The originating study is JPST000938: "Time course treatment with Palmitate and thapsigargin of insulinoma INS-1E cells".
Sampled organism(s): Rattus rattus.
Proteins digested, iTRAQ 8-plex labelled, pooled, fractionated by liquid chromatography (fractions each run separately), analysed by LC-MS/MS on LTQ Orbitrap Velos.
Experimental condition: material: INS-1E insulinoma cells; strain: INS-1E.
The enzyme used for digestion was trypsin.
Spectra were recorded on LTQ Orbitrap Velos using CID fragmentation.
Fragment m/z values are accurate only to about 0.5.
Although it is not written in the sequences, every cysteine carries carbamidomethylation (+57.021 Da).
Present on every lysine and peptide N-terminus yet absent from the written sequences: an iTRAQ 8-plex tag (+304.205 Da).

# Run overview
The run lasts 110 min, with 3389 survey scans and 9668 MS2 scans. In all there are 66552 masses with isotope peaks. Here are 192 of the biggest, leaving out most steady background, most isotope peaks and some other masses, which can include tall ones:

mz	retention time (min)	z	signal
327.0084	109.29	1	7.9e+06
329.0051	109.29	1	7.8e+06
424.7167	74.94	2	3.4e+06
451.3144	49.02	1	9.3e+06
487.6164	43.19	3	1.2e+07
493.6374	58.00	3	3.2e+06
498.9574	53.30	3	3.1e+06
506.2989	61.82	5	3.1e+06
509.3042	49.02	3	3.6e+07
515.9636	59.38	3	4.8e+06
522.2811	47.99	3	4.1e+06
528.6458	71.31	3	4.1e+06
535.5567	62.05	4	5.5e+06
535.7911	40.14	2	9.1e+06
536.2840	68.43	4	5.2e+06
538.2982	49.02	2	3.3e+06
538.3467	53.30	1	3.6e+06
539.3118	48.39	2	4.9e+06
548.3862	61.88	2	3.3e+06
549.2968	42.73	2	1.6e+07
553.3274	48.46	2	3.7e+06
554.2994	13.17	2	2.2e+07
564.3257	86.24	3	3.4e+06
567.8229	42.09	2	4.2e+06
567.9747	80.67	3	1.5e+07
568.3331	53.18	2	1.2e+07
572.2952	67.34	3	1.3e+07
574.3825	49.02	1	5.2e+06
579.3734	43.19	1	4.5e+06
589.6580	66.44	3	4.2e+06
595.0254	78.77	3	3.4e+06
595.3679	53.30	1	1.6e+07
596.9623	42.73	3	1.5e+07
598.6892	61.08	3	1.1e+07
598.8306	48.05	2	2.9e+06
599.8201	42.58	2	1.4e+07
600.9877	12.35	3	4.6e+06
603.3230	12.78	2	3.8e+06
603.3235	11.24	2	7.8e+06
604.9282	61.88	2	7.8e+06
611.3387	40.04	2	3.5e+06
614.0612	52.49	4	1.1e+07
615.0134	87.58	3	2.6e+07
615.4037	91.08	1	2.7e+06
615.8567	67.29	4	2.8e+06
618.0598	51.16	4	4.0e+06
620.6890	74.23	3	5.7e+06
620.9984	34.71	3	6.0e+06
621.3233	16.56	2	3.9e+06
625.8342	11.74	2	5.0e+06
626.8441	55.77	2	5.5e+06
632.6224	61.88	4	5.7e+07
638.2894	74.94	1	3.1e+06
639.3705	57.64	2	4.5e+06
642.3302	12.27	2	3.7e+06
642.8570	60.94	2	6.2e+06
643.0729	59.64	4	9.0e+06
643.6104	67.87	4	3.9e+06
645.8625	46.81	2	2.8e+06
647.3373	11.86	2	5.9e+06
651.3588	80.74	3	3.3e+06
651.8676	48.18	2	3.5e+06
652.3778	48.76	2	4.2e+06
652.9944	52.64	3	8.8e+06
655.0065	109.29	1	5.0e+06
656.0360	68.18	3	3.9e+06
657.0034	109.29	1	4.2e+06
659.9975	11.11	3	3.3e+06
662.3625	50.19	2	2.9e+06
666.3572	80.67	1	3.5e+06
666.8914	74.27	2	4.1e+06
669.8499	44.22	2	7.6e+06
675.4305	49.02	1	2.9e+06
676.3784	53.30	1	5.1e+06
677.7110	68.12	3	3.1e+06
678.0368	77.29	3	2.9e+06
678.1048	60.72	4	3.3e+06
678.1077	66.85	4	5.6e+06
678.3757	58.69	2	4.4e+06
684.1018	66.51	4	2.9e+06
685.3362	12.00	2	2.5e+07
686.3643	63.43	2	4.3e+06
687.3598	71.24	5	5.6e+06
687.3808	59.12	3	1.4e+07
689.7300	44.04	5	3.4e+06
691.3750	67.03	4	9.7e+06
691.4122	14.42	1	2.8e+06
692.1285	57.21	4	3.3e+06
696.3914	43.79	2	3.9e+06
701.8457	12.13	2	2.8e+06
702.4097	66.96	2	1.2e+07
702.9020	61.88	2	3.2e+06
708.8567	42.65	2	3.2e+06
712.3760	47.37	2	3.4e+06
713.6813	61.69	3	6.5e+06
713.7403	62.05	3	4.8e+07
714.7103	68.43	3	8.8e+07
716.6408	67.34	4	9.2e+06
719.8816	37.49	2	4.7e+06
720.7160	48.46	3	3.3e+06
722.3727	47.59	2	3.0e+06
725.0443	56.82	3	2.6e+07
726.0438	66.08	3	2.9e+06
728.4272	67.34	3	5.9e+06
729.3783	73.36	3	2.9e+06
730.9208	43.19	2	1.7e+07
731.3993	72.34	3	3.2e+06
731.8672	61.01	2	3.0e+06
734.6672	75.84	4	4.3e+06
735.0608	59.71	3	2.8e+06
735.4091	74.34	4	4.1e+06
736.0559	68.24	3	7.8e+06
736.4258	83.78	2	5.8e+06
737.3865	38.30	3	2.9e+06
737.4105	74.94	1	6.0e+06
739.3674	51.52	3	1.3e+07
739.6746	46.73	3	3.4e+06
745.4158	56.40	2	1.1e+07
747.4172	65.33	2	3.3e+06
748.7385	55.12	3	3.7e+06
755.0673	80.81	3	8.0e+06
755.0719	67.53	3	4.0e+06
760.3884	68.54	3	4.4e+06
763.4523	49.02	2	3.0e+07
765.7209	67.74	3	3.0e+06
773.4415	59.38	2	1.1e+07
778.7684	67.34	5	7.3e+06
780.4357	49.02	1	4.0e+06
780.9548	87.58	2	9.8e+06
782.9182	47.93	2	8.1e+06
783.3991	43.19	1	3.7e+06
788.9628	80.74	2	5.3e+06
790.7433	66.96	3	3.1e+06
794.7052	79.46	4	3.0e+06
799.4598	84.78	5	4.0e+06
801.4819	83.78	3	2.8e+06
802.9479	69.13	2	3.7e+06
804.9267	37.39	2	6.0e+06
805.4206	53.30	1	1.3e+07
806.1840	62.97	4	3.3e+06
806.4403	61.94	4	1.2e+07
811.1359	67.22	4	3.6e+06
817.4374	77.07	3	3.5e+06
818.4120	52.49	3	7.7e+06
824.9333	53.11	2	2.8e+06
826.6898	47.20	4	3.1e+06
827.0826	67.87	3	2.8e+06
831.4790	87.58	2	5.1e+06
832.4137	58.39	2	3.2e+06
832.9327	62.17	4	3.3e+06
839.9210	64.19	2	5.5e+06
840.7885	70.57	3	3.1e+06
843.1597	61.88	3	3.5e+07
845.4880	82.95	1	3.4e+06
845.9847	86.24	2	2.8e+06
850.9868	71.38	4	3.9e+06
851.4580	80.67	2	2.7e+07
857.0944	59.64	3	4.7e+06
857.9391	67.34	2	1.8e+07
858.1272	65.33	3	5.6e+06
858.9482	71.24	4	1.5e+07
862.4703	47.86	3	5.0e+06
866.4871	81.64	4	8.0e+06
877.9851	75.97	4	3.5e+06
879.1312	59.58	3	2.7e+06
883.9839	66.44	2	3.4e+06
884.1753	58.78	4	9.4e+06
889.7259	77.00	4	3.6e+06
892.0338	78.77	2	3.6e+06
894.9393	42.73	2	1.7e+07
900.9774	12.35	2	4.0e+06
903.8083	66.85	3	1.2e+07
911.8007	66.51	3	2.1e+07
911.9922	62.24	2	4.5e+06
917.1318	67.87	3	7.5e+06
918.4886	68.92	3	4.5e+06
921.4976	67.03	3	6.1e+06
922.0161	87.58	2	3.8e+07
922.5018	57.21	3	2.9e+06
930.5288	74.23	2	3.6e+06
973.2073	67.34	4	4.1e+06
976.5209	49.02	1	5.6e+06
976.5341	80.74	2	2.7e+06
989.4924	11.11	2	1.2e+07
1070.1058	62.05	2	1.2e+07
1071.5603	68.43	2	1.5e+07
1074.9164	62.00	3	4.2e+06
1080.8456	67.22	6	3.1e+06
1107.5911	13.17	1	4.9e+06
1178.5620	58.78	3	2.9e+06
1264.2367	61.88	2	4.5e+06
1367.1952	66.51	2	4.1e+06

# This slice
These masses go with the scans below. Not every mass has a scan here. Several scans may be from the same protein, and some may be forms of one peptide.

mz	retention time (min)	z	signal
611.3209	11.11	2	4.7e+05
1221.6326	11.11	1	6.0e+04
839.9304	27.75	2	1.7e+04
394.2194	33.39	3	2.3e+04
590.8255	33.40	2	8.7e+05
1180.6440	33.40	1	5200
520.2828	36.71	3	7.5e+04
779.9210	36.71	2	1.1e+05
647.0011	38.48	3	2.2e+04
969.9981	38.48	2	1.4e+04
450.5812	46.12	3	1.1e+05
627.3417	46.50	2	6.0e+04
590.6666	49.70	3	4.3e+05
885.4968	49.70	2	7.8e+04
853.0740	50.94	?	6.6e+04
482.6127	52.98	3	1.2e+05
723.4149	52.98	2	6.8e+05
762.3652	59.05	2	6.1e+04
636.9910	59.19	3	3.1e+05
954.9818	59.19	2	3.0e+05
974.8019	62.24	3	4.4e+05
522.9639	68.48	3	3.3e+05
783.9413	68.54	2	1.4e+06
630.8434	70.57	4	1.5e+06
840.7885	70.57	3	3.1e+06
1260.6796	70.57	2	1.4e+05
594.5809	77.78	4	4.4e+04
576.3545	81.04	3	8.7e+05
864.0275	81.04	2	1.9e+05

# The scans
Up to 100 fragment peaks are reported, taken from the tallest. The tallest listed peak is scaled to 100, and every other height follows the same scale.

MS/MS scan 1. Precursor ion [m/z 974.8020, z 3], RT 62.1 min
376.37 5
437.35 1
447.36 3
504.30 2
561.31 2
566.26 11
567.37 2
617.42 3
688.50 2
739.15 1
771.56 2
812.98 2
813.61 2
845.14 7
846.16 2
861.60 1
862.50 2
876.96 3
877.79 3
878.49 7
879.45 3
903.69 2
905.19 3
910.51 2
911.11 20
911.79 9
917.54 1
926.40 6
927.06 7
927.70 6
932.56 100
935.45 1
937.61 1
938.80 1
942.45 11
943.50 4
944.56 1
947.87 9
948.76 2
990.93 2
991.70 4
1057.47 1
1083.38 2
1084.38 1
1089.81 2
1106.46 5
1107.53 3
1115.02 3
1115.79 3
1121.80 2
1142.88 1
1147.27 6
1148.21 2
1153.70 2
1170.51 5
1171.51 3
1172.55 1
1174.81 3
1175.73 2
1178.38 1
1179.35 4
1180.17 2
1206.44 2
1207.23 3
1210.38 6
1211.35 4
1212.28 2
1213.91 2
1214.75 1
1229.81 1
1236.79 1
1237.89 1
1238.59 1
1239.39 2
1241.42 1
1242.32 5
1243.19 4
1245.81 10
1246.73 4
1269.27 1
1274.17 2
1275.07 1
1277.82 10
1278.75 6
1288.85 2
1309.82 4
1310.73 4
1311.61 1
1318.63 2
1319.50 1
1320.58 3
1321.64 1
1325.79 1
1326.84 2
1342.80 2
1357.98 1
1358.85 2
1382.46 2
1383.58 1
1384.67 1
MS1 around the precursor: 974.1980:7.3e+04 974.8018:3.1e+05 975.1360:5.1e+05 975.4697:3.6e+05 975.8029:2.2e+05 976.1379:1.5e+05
Assigned peaks: 566.26: y4 | 942.45: y7 | 1170.51: y9 | 1274.17: y22^2 | 376.37: b1 | 447.36: b2 | 504.30: b3 | 617.42: b4 | 688.50: b5 | 567.37: y4 iso1 | 943.50: y7 iso1 | 1171.51: y9 iso1
Matches:
- AAGLATM(diox)ISTMRPDIDNM(ox)DEYVR: 25%
- AAGLATMISTM(diox)RPDIDNM(ox)DEYVR: 10%
- another sequence or form: 65%
Localization is not certain.
From: Splicing factor 3B subunit 1 (Sf3b1, G3V7T6, Rattus norvegicus), if the peptide is right

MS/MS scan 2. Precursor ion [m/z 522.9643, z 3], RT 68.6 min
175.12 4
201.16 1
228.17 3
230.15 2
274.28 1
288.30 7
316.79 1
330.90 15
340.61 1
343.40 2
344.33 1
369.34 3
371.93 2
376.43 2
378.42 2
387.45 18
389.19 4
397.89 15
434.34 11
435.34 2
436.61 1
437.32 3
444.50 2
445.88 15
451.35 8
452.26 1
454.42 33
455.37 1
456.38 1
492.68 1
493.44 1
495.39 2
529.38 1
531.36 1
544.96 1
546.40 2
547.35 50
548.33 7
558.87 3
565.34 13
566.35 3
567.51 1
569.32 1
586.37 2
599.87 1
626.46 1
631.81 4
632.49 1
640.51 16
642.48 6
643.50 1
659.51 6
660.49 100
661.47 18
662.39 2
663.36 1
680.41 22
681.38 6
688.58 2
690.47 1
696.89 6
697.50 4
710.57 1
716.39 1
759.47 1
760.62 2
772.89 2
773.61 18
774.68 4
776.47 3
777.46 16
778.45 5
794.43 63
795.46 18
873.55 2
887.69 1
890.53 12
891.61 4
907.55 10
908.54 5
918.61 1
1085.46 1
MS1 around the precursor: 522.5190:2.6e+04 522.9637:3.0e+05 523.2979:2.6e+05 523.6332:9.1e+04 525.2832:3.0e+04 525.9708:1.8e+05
Assigned peaks: 175.12: y1 | 288.30: y2 | 451.35: y3 | 565.34: y4 | 680.41: y5 | 794.43: y6 | 397.89: y6^2 | 907.55: y7 | 454.42: y7^2 | 434.34: b1 | 660.49: b3 | 330.90: b3^2 | 773.61: b4 | 387.45: b4^2 | 640.51: b8^2 | 696.89: b9^2 | 776.47: y6-H2O | 777.46: y6-NH3 | 890.53: y7-NH3 | 642.48: b3-H2O | 547.35: b2 or y4-H2O | 435.34: b1 iso1 | 452.26: y3 iso1 | 566.35: y4 iso1 | 643.50: b3-H2O iso1 | 661.47: b3 iso1 | 681.38: y5 iso1 | 774.68: b4 iso1 | 778.45: y6-NH3 iso1 | 795.46: y6 iso1 | 891.61: y7-NH3 iso1 | 908.54: y7 iso1
Matches:
- ELLLNDNYLR: 99%
From: poly(A)-specific ribonuclease (Cnot6l, A0A8I6AL98, Rattus norvegicus)

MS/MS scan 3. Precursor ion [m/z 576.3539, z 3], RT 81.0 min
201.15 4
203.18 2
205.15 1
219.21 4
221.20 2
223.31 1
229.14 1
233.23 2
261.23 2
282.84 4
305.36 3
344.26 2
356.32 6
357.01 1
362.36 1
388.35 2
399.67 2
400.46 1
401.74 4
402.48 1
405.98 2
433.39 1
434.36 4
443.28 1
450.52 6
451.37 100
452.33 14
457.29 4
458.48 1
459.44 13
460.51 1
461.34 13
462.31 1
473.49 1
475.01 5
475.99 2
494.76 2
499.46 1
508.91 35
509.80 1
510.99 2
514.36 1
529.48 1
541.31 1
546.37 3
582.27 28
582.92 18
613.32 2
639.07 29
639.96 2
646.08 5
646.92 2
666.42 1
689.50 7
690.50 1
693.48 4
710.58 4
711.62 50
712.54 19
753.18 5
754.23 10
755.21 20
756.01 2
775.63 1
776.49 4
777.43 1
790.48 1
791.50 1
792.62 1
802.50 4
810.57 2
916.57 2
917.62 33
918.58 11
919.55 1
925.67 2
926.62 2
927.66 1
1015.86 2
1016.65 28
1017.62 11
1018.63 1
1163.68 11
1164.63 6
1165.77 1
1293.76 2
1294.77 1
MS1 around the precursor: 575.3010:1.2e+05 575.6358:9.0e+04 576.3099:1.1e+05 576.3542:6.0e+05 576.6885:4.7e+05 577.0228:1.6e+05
Assigned peaks: 451.37: y1 | 282.84: y2^2 | 711.62: y3 | 356.32: y3^2 | 810.57: y4 | 461.34: b2 | 689.50: b4 | 802.50: b5 | 401.74: b5^2 | 917.62: b6 | 459.44: b6^2 | 1016.65: b7 | 508.91: b7^2 | 1163.68: b8 | 582.27: b8^2 | 639.07: b9^2 | 434.36: y1-NH3 | 693.48: y3-H2O | 450.52: b6-H2O^2 | 452.33: y1 iso1 | 462.31: b2 iso1 | 690.50: b4 iso1 | 712.54: y3 iso1 | 918.58: b6 iso1 | 1017.62: b7 iso1 | 1164.63: b8 iso1
Matches:
- GVIDLDVFLK: 99%
From: Tumor susceptibility gene 101 protein (Tsg101, Q6IRE4, Rattus norvegicus)

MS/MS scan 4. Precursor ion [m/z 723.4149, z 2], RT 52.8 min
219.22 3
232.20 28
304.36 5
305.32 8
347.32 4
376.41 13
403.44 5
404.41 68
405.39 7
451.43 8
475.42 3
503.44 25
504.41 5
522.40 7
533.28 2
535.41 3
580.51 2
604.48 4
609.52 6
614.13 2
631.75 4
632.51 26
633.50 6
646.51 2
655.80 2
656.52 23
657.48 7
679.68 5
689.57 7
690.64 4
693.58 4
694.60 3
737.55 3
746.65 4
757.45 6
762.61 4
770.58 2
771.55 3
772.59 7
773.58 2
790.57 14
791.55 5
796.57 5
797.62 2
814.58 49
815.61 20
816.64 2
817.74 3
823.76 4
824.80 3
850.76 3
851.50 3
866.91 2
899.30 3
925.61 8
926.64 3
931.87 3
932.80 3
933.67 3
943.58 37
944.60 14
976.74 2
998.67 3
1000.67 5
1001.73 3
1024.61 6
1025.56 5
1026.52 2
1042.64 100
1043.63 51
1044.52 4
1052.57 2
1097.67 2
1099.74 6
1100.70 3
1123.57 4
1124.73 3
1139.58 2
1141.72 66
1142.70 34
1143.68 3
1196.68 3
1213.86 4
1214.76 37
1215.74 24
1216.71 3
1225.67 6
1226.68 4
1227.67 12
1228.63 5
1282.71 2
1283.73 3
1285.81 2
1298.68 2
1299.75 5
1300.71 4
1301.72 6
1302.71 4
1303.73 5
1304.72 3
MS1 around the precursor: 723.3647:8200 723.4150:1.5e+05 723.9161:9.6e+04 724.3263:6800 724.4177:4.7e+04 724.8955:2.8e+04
Assigned peaks: 232.20: y2 | 347.32: y3 | 656.52: y6 | 757.45: y7 | 814.58: y8 | 943.58: y9 | 1042.64: y10 | 404.41: b1 | 503.44: b2 | 632.51: b3 | 689.57: b4 | 790.57: b5 | 1000.67: b7 | 1099.74: b8 | 1214.76: b9 | 796.57: y8-H2O | 925.61: y9-H2O | 1024.61: y10-H2O | 772.59: b5-H2O | 376.41: a1 | 475.42: a2 | 604.48: a3 | 762.61: a5 | 405.39: b1 iso1 | 504.41: b2 iso1 | 633.50: b3 iso1 | 657.48: y6 iso1 | 690.64: b4 iso1 | 773.58: b5-H2O iso1 | 791.55: b5 iso1 | 797.62: y8-H2O iso1 | 815.61: y8 iso1 | 944.60: y9 iso1 | 1001.73: b7 iso1 | 1043.63: y10 iso1 | 1100.70: b8 iso1 | 1215.74: b9 iso1
Matches:
- VVEGTPLVDGR: 99%
From: Delta(14)-sterol reductase LBR (Lbr, A6JGK3, Rattus norvegicus)

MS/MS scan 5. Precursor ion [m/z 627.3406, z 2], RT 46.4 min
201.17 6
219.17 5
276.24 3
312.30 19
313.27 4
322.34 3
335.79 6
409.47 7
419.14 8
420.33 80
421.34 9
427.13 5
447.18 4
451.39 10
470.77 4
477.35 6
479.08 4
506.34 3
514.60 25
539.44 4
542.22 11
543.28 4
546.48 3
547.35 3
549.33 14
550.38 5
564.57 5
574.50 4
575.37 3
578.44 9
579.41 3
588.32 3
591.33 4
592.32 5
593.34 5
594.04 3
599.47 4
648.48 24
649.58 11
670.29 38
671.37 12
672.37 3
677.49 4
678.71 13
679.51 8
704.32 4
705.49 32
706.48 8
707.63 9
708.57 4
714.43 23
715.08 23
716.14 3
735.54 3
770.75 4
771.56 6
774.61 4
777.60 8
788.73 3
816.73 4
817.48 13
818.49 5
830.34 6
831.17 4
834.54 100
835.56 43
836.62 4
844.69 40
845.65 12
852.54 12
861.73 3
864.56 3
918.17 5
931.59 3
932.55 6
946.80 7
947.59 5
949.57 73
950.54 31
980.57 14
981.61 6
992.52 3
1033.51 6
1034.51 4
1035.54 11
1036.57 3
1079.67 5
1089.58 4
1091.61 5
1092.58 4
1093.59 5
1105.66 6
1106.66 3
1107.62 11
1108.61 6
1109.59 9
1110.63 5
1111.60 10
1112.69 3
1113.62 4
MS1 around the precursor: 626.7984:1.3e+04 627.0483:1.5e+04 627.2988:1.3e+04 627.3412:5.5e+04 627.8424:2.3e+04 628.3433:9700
Assigned peaks: 549.33: y4 | 648.48: y5 | 777.60: y6 | 834.54: y7 | 420.33: b1 | 477.35: b2 | 705.49: b4 | 852.54: b5 | 980.57: b6 | 1079.67: b7 | 817.48: y7-NH3 | 588.32: b3-H2O | 578.44: a3 | 677.49: a4 | 421.34: b1 iso1 | 550.38: y4 iso1 | 649.58: y5 iso1 | 706.48: b4 iso1 | 818.49: y7-NH3 iso1 | 835.56: y7 iso1 | 981.61: b6 iso1
Matches:
- DGEVFQVR: 99%
From: Neuralized-like protein 4 (Neurl4, D4A198, Rattus norvegicus)

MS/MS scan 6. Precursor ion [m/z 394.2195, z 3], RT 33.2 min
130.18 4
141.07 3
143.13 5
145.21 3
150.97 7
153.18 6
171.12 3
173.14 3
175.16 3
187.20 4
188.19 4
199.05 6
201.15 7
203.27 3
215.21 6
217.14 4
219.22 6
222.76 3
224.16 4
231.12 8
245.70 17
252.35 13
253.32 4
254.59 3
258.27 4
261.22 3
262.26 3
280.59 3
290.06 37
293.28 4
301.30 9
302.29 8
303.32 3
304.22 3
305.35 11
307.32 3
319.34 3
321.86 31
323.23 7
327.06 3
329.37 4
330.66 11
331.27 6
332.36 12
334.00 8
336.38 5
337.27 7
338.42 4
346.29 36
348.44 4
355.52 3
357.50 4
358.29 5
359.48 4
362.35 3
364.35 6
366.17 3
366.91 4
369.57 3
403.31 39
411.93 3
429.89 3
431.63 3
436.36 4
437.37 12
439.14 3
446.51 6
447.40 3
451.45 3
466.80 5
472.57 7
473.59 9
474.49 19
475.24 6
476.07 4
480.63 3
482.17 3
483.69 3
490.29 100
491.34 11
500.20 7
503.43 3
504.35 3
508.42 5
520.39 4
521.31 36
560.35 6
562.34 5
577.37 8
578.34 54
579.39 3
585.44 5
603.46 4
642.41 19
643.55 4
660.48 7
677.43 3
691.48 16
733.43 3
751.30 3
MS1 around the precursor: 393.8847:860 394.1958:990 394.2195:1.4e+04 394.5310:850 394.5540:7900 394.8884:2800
Assigned peaks: 175.16: y1 | 290.06: y2 | 403.31: y3 | 490.29: y4 | 245.70: y4^2 | 603.46: y5 | 660.48: y6 | 330.66: y6^2 | 521.31: b2 | 578.34: b3 | 691.48: b4 | 346.29: b4^2 | 642.41: y6-H2O | 321.86: y6-H2O^2 | 437.37: b6-H2O^2 | 491.34: y4 iso1 | 579.39: b3 iso1 | 643.55: y6-H2O iso1
Matches:
- SEGLSLDR: 98%
From: Hepatoma-derived growth factor-related protein 2 (Hdgfl2, Q925G1, Rattus norvegicus)

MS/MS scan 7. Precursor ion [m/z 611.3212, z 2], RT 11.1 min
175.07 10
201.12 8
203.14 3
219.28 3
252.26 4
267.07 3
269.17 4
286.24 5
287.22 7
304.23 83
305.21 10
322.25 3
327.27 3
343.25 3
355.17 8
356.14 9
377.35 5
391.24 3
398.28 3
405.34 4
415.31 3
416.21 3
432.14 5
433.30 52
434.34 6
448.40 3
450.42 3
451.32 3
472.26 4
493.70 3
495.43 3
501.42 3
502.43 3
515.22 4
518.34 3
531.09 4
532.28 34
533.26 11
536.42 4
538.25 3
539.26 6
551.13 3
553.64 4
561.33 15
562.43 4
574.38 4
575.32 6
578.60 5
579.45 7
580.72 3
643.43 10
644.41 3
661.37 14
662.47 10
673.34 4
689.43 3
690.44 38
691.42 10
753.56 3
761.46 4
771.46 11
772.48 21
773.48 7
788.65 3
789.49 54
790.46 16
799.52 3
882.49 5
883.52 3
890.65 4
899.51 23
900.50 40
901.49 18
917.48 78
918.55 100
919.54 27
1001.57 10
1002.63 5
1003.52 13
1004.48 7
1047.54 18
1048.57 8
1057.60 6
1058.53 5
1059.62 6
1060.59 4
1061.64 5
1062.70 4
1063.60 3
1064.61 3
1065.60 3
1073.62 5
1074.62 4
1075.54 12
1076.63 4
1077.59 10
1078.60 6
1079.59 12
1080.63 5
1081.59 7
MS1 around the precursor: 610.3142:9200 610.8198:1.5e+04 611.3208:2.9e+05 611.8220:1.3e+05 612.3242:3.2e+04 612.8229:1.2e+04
Assigned peaks: 175.07: y1 | 304.23: y2 | 532.28: y4 | 661.37: y5 | 561.33: b2 | 690.44: b3 | 918.55: b5 | 1047.54: b6 | 286.24: y2-H2O | 287.22: y2-NH3 | 643.43: y5-H2O | 673.34: b3-NH3 | 772.48: b4-NH3 | 900.50: b5-H2O | 405.34: a1 | 433.30: y3 or b1 | 771.46: b4-H2O or y6-H2O | 789.49: y6 or b4 | 533.26: y4 iso1 | 562.43: b2 iso1 | 691.42: b3 iso1 | 773.48: b4-NH3 iso1 | 919.54: b5 iso1 | 1048.57: b6 iso1
Matches:
- QQEVEER: 95%
From: Probable ATP-dependent RNA helicase DDX23 (Ddx23, A6KC96, Rattus norvegicus)

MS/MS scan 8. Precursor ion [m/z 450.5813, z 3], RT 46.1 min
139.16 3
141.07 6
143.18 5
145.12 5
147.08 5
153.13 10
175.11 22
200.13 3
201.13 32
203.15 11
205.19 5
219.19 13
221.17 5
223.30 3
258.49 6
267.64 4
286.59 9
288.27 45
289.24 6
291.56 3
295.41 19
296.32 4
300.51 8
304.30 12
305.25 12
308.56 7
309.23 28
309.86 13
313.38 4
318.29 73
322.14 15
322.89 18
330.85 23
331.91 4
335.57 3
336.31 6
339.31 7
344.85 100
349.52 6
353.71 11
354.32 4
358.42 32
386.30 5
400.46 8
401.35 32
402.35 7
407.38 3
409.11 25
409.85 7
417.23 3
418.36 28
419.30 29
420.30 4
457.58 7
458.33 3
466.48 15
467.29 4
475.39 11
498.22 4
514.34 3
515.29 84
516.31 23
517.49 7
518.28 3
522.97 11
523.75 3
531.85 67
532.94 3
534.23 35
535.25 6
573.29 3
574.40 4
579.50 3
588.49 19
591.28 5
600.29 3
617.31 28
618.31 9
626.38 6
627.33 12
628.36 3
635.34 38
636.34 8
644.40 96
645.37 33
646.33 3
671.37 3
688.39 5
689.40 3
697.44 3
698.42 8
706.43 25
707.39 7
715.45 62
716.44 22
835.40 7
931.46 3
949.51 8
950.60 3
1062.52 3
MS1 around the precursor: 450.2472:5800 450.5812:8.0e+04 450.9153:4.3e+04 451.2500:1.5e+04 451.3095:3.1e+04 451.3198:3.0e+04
Assigned peaks: 175.11: y1 | 288.27: y2 | 401.35: y3 | 201.13: y3^2 | 515.29: y4 | 644.40: y5 | 322.89: y5^2 | 715.45: y6 | 358.42: y6^2 | 419.30: b1 | 534.23: b2 | 635.34: b3 | 318.29: b3^2 | 706.43: b4 | 353.71: b4^2 | 835.40: b5 | 418.36: b5^2 | 949.51: b6 | 475.39: b6^2 | 1062.52: b7 | 531.85: b7^2 | 588.49: b8^2 | 627.33: y5-NH3 | 617.31: b3-H2O | 688.39: b4-H2O | 344.85: b4-H2O^2 | 522.97: b7-H2O^2 | 409.11: y7^2 or b5-H2O^2 | 466.48: y8^2 or b6-H2O^2 | 402.35: y3 iso1 | 420.30: b1 iso1 | 535.25: b2 iso1 | 628.36: y5-NH3 iso1 | 636.34: b3 iso1 | 645.37: y5 iso1 | 707.39: b4 iso1 | 716.44: y6 iso1 | 950.60: b6 iso1
Matches:
- NDTAENLLR: 99%
From: Inositol-3-phosphate synthase 1 (Isyna1, Q6AYK3, Rattus norvegicus)

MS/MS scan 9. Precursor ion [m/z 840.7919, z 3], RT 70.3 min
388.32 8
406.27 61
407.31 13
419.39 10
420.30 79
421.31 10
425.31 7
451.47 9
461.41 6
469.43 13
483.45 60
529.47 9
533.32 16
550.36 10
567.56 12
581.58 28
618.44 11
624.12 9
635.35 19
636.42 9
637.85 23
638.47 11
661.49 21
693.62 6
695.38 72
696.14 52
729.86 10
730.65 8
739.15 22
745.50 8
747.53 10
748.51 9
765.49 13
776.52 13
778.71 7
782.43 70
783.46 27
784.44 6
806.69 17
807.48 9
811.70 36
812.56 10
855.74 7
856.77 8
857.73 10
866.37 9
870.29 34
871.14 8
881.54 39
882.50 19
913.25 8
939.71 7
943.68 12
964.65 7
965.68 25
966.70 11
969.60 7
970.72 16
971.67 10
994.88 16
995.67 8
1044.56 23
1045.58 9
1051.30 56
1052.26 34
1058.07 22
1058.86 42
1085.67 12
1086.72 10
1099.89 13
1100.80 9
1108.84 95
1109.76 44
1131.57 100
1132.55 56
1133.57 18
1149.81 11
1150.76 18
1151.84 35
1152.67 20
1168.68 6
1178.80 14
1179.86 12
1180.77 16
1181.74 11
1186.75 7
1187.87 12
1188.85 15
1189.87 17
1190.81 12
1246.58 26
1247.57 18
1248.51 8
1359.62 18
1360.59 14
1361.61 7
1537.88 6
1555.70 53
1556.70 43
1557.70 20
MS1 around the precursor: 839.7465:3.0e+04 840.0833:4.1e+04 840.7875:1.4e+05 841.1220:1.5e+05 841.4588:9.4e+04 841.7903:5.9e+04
Assigned peaks: 406.27: y4 | 635.35: y6 | 782.43: y7 | 881.54: y8 | 1044.56: y9 | 1131.57: y10 | 1246.58: y11 | 624.12: y11^2 | 1359.62: y12 | 729.86: y13^2 | 1555.70: y14 | 778.71: y14^2 | 994.88: y15^2 | 1051.30: y16^2 | 420.30: b1 | 533.32: b2 | 965.68: b3 | 483.45: b3^2 | 581.58: b5^2 | 739.15: b8^2 | 870.29: b10^2 | 943.68: b11^2 | 1058.07: b13^2 | 388.32: y4-H2O | 1537.88: y14-H2O | 811.70: b9-H2O^2 | 407.31: y4 iso1 | 421.31: b1 iso1 | 636.42: y6 iso1 | 783.46: y7 iso1 | 882.50: y8 iso1 | 966.70: b3 iso1 | 1045.58: y9 iso1 | 1132.55: y10 iso1 | 1247.57: y11 iso1 | 1360.59: y12 iso1 | 1556.70: y14 iso1
Matches:
- DLKPVLDSYVFNDGSSR: 99%
From: Tumor susceptibility gene 101 protein (Tsg101, Q6IRE4, Rattus norvegicus)

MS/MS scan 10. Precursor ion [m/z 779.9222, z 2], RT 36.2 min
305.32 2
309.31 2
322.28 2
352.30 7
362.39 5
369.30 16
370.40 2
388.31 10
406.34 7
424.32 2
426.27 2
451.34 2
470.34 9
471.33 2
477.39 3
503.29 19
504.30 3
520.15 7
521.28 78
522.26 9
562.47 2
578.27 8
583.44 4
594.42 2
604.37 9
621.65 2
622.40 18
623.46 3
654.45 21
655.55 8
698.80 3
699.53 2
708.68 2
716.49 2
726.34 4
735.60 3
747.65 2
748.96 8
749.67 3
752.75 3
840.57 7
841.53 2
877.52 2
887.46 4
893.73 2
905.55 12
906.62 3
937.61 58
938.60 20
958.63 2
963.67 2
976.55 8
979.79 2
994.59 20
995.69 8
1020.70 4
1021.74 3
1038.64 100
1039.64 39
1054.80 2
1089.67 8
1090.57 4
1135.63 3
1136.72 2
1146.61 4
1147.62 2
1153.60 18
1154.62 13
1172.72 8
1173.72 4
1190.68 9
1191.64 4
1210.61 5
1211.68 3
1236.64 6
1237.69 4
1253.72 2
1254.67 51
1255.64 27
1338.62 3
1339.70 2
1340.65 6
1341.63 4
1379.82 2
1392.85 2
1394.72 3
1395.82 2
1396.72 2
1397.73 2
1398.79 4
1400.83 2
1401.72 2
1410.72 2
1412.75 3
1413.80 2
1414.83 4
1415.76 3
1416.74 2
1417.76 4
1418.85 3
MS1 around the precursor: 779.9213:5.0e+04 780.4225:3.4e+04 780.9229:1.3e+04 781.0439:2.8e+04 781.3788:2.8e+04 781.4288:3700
Assigned peaks: 369.30: y3 | 470.34: y4 | 583.44: y5 | 654.45: y6 | 840.57: y8 | 937.61: y9 | 1038.64: y10 | 1153.60: y11 | 406.34: b1 | 521.28: b2 | 622.40: b3 | 905.55: b6 | 976.55: b7 | 1089.67: b8 | 1190.68: b9 | 352.30: y3-NH3 | 1020.70: y10-H2O | 1135.63: y11-H2O | 503.29: b2-H2O | 604.37: b3-H2O | 887.46: b6-H2O | 1172.72: b9-H2O | 594.42: a3 | 877.52: a6 | 370.40: y3 iso1 | 471.33: y4 iso1 | 504.30: b2-H2O iso1 | 522.26: b2 iso1 | 623.46: b3 iso1 | 655.55: y6 iso1 | 841.53: y8 iso1 | 906.62: b6 iso1 | 938.60: y9 iso1 | 1021.74: y10-H2O iso1 | 1039.64: y10 iso1 | 1090.57: b8 iso1 | 1136.72: y11-H2O iso1 | 1154.62: y11 iso1 | 1173.72: b9-H2O iso1 | 1191.64: b9 iso1
Matches:
- TDTPGEAITPPR: 99%
From: LRP chaperone MESD (Mesd, Q5U2R7, Rattus norvegicus)

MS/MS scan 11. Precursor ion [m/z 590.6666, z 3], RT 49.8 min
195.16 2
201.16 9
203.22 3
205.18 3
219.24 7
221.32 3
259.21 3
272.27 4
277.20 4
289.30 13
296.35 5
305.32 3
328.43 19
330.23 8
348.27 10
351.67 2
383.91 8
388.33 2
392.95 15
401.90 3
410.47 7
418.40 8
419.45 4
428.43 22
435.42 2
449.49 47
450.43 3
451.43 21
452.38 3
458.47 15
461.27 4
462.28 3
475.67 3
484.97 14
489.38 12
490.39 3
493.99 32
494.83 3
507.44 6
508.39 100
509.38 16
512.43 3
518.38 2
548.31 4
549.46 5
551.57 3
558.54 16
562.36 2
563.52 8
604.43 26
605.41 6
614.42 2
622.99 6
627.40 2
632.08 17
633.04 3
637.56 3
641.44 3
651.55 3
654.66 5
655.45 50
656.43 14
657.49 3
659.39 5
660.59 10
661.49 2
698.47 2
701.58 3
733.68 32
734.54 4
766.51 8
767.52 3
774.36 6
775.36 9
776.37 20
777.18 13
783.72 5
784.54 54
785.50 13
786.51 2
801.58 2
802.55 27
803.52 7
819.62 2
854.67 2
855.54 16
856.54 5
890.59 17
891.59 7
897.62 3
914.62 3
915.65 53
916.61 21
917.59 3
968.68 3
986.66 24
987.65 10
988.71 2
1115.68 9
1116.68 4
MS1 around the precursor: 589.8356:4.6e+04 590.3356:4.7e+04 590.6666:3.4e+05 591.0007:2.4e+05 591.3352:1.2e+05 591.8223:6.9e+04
Assigned peaks: 451.43: y1 | 508.39: y2 | 655.45: y3 | 328.43: y3^2 | 784.54: y4 | 855.54: y5 | 428.43: y5^2 | 641.44: y9^2 | 418.40: b1 | 489.38: b2 | 604.43: b3 | 701.58: b4 | 802.55: b5 | 915.65: b6 | 458.47: b6^2 | 986.66: b7 | 493.99: b7^2 | 1115.68: b8 | 558.54: b8^2 | 632.08: b9^2 | 660.59: b10^2 | 766.51: y4-H2O | 897.62: b6-H2O | 449.49: b6-H2O^2 | 392.95: y4^2 or b5-H2O^2 | 484.97: y6^2 or b7-H2O^2 | 452.38: y1 iso1 | 509.38: y2 iso1 | 605.41: b3 iso1 | 656.43: y3 iso1 | 785.50: y4 iso1 | 803.52: b5 iso1 | 856.54: y5 iso1 | 916.61: b6 iso1 | 987.65: b7 iso1 | 1116.68: b8 iso1
Matches:
- IADPTLAEM(ox)GK: 99%
From: Pyridoxal-dependent decarboxylase domain-containing protein 1 (Pdxdc1, A0A1W2Q6L1, Rattus norvegicus)

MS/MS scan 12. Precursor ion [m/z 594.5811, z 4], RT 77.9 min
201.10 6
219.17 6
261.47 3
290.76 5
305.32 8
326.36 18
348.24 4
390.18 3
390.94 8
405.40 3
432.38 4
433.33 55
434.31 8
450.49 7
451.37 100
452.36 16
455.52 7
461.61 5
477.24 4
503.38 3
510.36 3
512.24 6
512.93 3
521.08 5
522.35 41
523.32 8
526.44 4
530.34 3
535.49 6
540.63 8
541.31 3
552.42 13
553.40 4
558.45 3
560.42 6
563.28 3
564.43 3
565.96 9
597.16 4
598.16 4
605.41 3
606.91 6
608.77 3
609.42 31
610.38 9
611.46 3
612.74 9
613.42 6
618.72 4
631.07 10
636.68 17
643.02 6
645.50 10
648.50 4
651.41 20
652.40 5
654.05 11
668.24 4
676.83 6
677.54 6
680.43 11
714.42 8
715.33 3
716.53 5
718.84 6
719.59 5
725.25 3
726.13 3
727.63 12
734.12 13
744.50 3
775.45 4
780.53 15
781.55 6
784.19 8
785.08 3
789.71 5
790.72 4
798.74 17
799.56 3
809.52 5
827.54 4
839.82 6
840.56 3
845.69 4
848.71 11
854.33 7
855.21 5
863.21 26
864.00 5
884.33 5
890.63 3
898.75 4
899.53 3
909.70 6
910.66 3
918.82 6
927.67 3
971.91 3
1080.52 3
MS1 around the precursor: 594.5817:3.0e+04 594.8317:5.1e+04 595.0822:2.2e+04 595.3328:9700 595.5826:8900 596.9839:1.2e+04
Assigned peaks: 451.37: y1 | 522.35: y2 | 609.42: y3 | 305.32: y3^2 | 680.43: y4 | 809.52: y5 | 734.12: y11^2 | 798.74: y12^2 | 863.21: y13^2 | 433.33: b1 | 651.41: b3 | 326.36: b3^2 | 780.53: b4 | 390.94: b4^2 | 1080.52: b7 | 654.05: b9^2 | 727.63: b10^2 | 848.71: b12^2 | 552.42: a2 | 452.36: y1 iso1 | 523.32: y2 iso1 | 610.38: y3 iso1 | 652.40: b3 iso1 | 781.55: b4 iso1
Matches:
- QFAEENGLLFLEASAK: 99%
From: Ras-related protein Rab-14 (Rab14, P61107, Rattus norvegicus)

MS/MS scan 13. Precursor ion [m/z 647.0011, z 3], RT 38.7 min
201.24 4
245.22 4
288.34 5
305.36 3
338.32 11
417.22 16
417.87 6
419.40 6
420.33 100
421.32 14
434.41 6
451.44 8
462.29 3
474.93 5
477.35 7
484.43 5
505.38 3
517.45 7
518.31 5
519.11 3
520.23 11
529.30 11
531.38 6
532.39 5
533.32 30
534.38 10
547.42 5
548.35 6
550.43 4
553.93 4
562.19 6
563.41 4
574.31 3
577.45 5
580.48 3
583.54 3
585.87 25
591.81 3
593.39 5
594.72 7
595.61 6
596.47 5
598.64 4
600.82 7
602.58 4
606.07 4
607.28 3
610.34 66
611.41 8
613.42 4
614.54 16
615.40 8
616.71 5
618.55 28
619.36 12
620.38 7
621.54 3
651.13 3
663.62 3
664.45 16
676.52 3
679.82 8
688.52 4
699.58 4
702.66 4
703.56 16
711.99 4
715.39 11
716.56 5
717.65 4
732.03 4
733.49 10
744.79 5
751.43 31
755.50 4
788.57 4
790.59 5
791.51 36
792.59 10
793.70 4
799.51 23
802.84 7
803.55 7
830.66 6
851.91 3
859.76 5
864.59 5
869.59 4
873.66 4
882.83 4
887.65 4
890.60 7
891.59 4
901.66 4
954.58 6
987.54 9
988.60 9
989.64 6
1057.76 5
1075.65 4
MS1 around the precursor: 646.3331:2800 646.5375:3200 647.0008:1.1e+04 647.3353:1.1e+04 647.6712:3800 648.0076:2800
Assigned peaks: 462.29: y4 | 577.45: y5 | 664.45: y6 | 751.43: y7 | 864.59: y8 | 477.35: b2 | 703.56: b4 | 887.65: b6 | 1075.65: b8 | 733.49: y7-H2O | 529.30: b8-H2O^2 | 585.87: b9-H2O^2
Matches:
- ATPEPSSTLSSDTVSR: 99%
From: Coronin-1A (Coro1a, Q91ZN1, Rattus norvegicus)

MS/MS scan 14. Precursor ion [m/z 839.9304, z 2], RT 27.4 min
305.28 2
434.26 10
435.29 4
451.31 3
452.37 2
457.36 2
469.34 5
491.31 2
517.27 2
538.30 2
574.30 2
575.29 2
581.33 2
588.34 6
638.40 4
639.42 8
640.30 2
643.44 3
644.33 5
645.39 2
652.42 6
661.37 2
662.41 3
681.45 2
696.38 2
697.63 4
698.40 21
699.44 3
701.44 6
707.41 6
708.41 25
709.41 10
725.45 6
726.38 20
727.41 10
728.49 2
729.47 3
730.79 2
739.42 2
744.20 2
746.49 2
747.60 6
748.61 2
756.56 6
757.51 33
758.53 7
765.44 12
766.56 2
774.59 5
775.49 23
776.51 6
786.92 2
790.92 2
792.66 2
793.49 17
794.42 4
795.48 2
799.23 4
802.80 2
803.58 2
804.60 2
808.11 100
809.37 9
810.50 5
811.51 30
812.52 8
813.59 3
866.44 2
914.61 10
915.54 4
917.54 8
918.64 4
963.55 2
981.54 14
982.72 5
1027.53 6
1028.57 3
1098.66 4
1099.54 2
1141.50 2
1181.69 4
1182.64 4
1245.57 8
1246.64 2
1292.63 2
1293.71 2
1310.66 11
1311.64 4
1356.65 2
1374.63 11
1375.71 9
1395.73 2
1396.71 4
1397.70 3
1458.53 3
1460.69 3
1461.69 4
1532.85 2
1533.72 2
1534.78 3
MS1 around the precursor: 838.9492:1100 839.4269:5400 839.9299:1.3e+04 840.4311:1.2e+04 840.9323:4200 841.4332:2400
Assigned peaks: 451.31: y1 | 698.40: y3 | 914.61: y5 | 1027.53: y6 | 1098.66: y7 | 1245.57: y8 | 434.26: b1 | 581.33: b2 | 652.42: b3 | 765.44: b4 | 866.44: b5 | 981.54: b6 | 1141.50: b7 | 435.29: b1 iso1 | 699.44: y3 iso1 | 766.56: b4 iso1 | 915.54: y5 iso1 | 982.72: b6 iso1 | 1028.57: y6 iso1 | 1099.54: y7 iso1 | 1246.64: y8 iso1
Matches:
- EM(ox)AITDCSK: 90%
From: Tetratricopeptide repeat domain 1 (Ttc1, A0ABK0LFF9, Rattus norvegicus)

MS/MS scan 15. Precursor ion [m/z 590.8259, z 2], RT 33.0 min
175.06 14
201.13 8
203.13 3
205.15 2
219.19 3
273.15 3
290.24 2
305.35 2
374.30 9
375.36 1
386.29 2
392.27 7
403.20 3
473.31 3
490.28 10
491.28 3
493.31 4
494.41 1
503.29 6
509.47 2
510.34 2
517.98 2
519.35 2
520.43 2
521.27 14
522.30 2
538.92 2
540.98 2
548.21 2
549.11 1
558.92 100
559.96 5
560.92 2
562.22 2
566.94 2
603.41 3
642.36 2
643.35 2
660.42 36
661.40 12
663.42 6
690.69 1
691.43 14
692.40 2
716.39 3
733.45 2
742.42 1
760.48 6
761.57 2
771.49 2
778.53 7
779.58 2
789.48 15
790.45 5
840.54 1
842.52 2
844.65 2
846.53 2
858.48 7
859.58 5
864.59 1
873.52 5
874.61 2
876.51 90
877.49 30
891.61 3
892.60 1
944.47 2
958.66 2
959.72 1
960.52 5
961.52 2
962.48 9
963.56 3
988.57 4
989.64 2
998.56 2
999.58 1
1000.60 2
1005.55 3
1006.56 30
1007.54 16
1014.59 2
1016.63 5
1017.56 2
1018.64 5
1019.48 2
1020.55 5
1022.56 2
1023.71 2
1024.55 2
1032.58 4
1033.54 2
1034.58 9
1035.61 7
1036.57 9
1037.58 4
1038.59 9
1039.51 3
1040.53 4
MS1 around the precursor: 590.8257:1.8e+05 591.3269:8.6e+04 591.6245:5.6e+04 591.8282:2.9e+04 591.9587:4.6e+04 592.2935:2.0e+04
Same neutral mass as scan 6, in a different charge state and at about the same time. The peaks in common include that scan's b2, b4, y1, y3, y4, y5 and y6.
Assigned peaks: 175.06: y1 | 403.20: y3 | 490.28: y4 | 603.41: y5 | 660.42: y6 | 789.48: y7 | 392.27: b1 | 521.27: b2 | 691.43: b4 | 778.53: b5 | 891.61: b6 | 1006.56: b7 | 273.15: y2-NH3 | 473.31: y4-NH3 | 503.29: b2-H2O | 760.48: b5-H2O | 873.52: b6-H2O | 988.57: b7-H2O | 493.31: a2 | 663.42: a4 | 491.28: y4 iso1 | 522.30: b2 iso1 | 661.40: y6 iso1 | 692.40: b4 iso1 | 761.57: b5-H2O iso1 | 779.58: b5 iso1 | 790.45: y7 iso1 | 874.61: b6-H2O iso1 | 892.60: b6 iso1 | 989.64: b7-H2O iso1 | 1007.54: b7 iso1
Matches:
- SEGLSLDR: 98%
From: Hepatoma-derived growth factor-related protein 2 (Hdgfl2, Q925G1, Rattus norvegicus)

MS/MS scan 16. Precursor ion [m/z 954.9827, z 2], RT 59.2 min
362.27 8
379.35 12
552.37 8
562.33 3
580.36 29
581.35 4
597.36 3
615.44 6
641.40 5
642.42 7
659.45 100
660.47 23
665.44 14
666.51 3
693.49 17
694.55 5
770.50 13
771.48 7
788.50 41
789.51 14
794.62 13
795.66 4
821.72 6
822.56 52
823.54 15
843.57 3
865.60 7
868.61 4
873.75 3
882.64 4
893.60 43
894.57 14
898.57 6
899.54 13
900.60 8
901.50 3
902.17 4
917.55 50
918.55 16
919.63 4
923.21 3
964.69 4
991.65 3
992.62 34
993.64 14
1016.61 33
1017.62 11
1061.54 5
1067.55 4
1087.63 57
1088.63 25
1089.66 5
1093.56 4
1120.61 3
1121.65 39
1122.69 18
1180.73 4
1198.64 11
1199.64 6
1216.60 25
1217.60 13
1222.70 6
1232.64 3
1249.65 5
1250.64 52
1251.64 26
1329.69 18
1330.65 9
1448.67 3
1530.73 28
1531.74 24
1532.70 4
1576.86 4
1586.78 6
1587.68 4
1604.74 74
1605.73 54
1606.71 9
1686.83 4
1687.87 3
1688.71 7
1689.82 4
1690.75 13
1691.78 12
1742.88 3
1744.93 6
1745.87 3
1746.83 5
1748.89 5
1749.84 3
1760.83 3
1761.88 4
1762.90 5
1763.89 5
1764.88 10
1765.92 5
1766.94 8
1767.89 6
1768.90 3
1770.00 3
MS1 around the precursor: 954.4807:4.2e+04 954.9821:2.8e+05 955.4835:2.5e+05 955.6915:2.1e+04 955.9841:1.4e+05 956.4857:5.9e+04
Assigned peaks: 659.45: y6 | 788.50: y7 | 917.55: y8 | 1016.61: y9 | 1087.63: y10 | 1216.60: y11 | 1329.69: y12 | 362.27: b1 | 580.36: b2 | 693.49: b3 | 822.56: b4 | 893.60: b5 | 992.62: b6 | 1121.65: b7 | 1250.64: b8 | 1448.67: b10 | 1576.86: b11 | 641.40: y6-H2O | 642.42: y6-NH3 | 770.50: y7-H2O | 899.54: y8-H2O | 1198.64: y11-H2O | 1530.73: y13-NH3 | 1232.64: b8-H2O | 552.37: a2 | 665.44: a3 | 794.62: a4 | 865.60: a5 | 964.69: a6 | 1222.70: a8 | 581.35: b2 iso1 | 660.47: y6 iso1 | 694.55: b3 iso1 | 789.51: y7 iso1 | 823.54: b4 iso1 | 894.57: b5 iso1 | 900.60: y8-H2O iso1 | 918.55: y8 iso1 | 993.64: b6 iso1 | 1017.62: y9 iso1 | 1088.63: y10 iso1 | 1122.69: b7 iso1 | 1217.60: y11 iso1 | 1251.64: b8 iso1 | 1330.65: y12 iso1 | 1531.74: y13-NH3 iso1
Matches:
- GW(diox)LEAVEEPTQTGR: 90%
From: Cullin-associated NEDD8-dissociated protein 2 (Cand2, Q9R0L4, Rattus norvegicus)

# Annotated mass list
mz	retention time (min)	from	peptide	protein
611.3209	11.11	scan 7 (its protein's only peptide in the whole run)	QQEVEER	Ddx23 (rests on one peptide)
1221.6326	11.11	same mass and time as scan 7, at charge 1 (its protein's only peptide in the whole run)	QQEVEER	Ddx23 (rests on one peptide)
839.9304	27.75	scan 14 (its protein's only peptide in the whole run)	EM(ox)AITDCSK	Ttc1 (rests on one peptide)
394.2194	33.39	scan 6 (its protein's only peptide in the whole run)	SEGLSLDR	Hdgfl2 (rests on one peptide)
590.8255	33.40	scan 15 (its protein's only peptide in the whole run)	SEGLSLDR	Hdgfl2 (rests on one peptide)
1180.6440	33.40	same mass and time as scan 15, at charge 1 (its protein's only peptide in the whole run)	SEGLSLDR	Hdgfl2 (rests on one peptide)
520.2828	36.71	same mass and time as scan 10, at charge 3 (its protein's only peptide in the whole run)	TDTPGEAITPPR	Mesd (rests on one peptide)
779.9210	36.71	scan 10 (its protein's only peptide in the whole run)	TDTPGEAITPPR	Mesd (rests on one peptide)
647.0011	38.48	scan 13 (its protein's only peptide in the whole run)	ATPEPSSTLSSDTVSR	Coro1a (rests on one peptide)
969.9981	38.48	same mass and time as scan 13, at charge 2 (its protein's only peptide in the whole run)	ATPEPSSTLSSDTVSR	Coro1a (rests on one peptide)
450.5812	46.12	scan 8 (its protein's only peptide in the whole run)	NDTAENLLR	Isyna1 (rests on one peptide)
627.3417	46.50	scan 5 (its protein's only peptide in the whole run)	DGEVFQVR	Neurl4 (rests on one peptide)
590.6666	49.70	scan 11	IADPTLAEM(ox)GK	Pdxdc1
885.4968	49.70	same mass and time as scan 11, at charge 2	IADPTLAEM(ox)GK	Pdxdc1
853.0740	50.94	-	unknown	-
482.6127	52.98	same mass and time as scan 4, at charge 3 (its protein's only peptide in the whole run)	VVEGTPLVDGR	Lbr (rests on one peptide)
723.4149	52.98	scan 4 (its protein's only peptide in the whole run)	VVEGTPLVDGR	Lbr (rests on one peptide)
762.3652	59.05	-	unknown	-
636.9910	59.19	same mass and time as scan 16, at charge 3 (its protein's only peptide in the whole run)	GW(diox)LEAVEEPTQTGR	Cand2 (rests on one peptide)
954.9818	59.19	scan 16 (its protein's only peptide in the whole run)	GW(diox)LEAVEEPTQTGR	Cand2 (rests on one peptide)
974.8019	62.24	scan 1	AAGLATM(diox)ISTMRPDIDNM(ox)DEYVR (only a guess)	Sf3b1, if the peptide is right
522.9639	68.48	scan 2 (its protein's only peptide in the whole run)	ELLLNDNYLR	Cnot6l (rests on one peptide)
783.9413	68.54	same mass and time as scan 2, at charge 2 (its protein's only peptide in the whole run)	ELLLNDNYLR	Cnot6l (rests on one peptide)
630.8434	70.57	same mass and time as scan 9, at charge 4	DLKPVLDSYVFNDGSSR	Tsg101
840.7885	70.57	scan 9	DLKPVLDSYVFNDGSSR	Tsg101
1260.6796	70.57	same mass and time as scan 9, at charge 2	DLKPVLDSYVFNDGSSR	Tsg101
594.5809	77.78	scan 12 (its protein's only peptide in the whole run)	QFAEENGLLFLEASAK	Rab14 (rests on one peptide)
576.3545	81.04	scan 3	GVIDLDVFLK	Tsg101
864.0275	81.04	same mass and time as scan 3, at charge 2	GVIDLDVFLK	Tsg101

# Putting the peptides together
- Scans 3 and 9: 2 peptides of Tumor susceptibility gene 101 protein (Tsg101, Q6IRE4, Rattus norvegicus). These scans cover residues 34-50 and 353-362 of its 391 residues.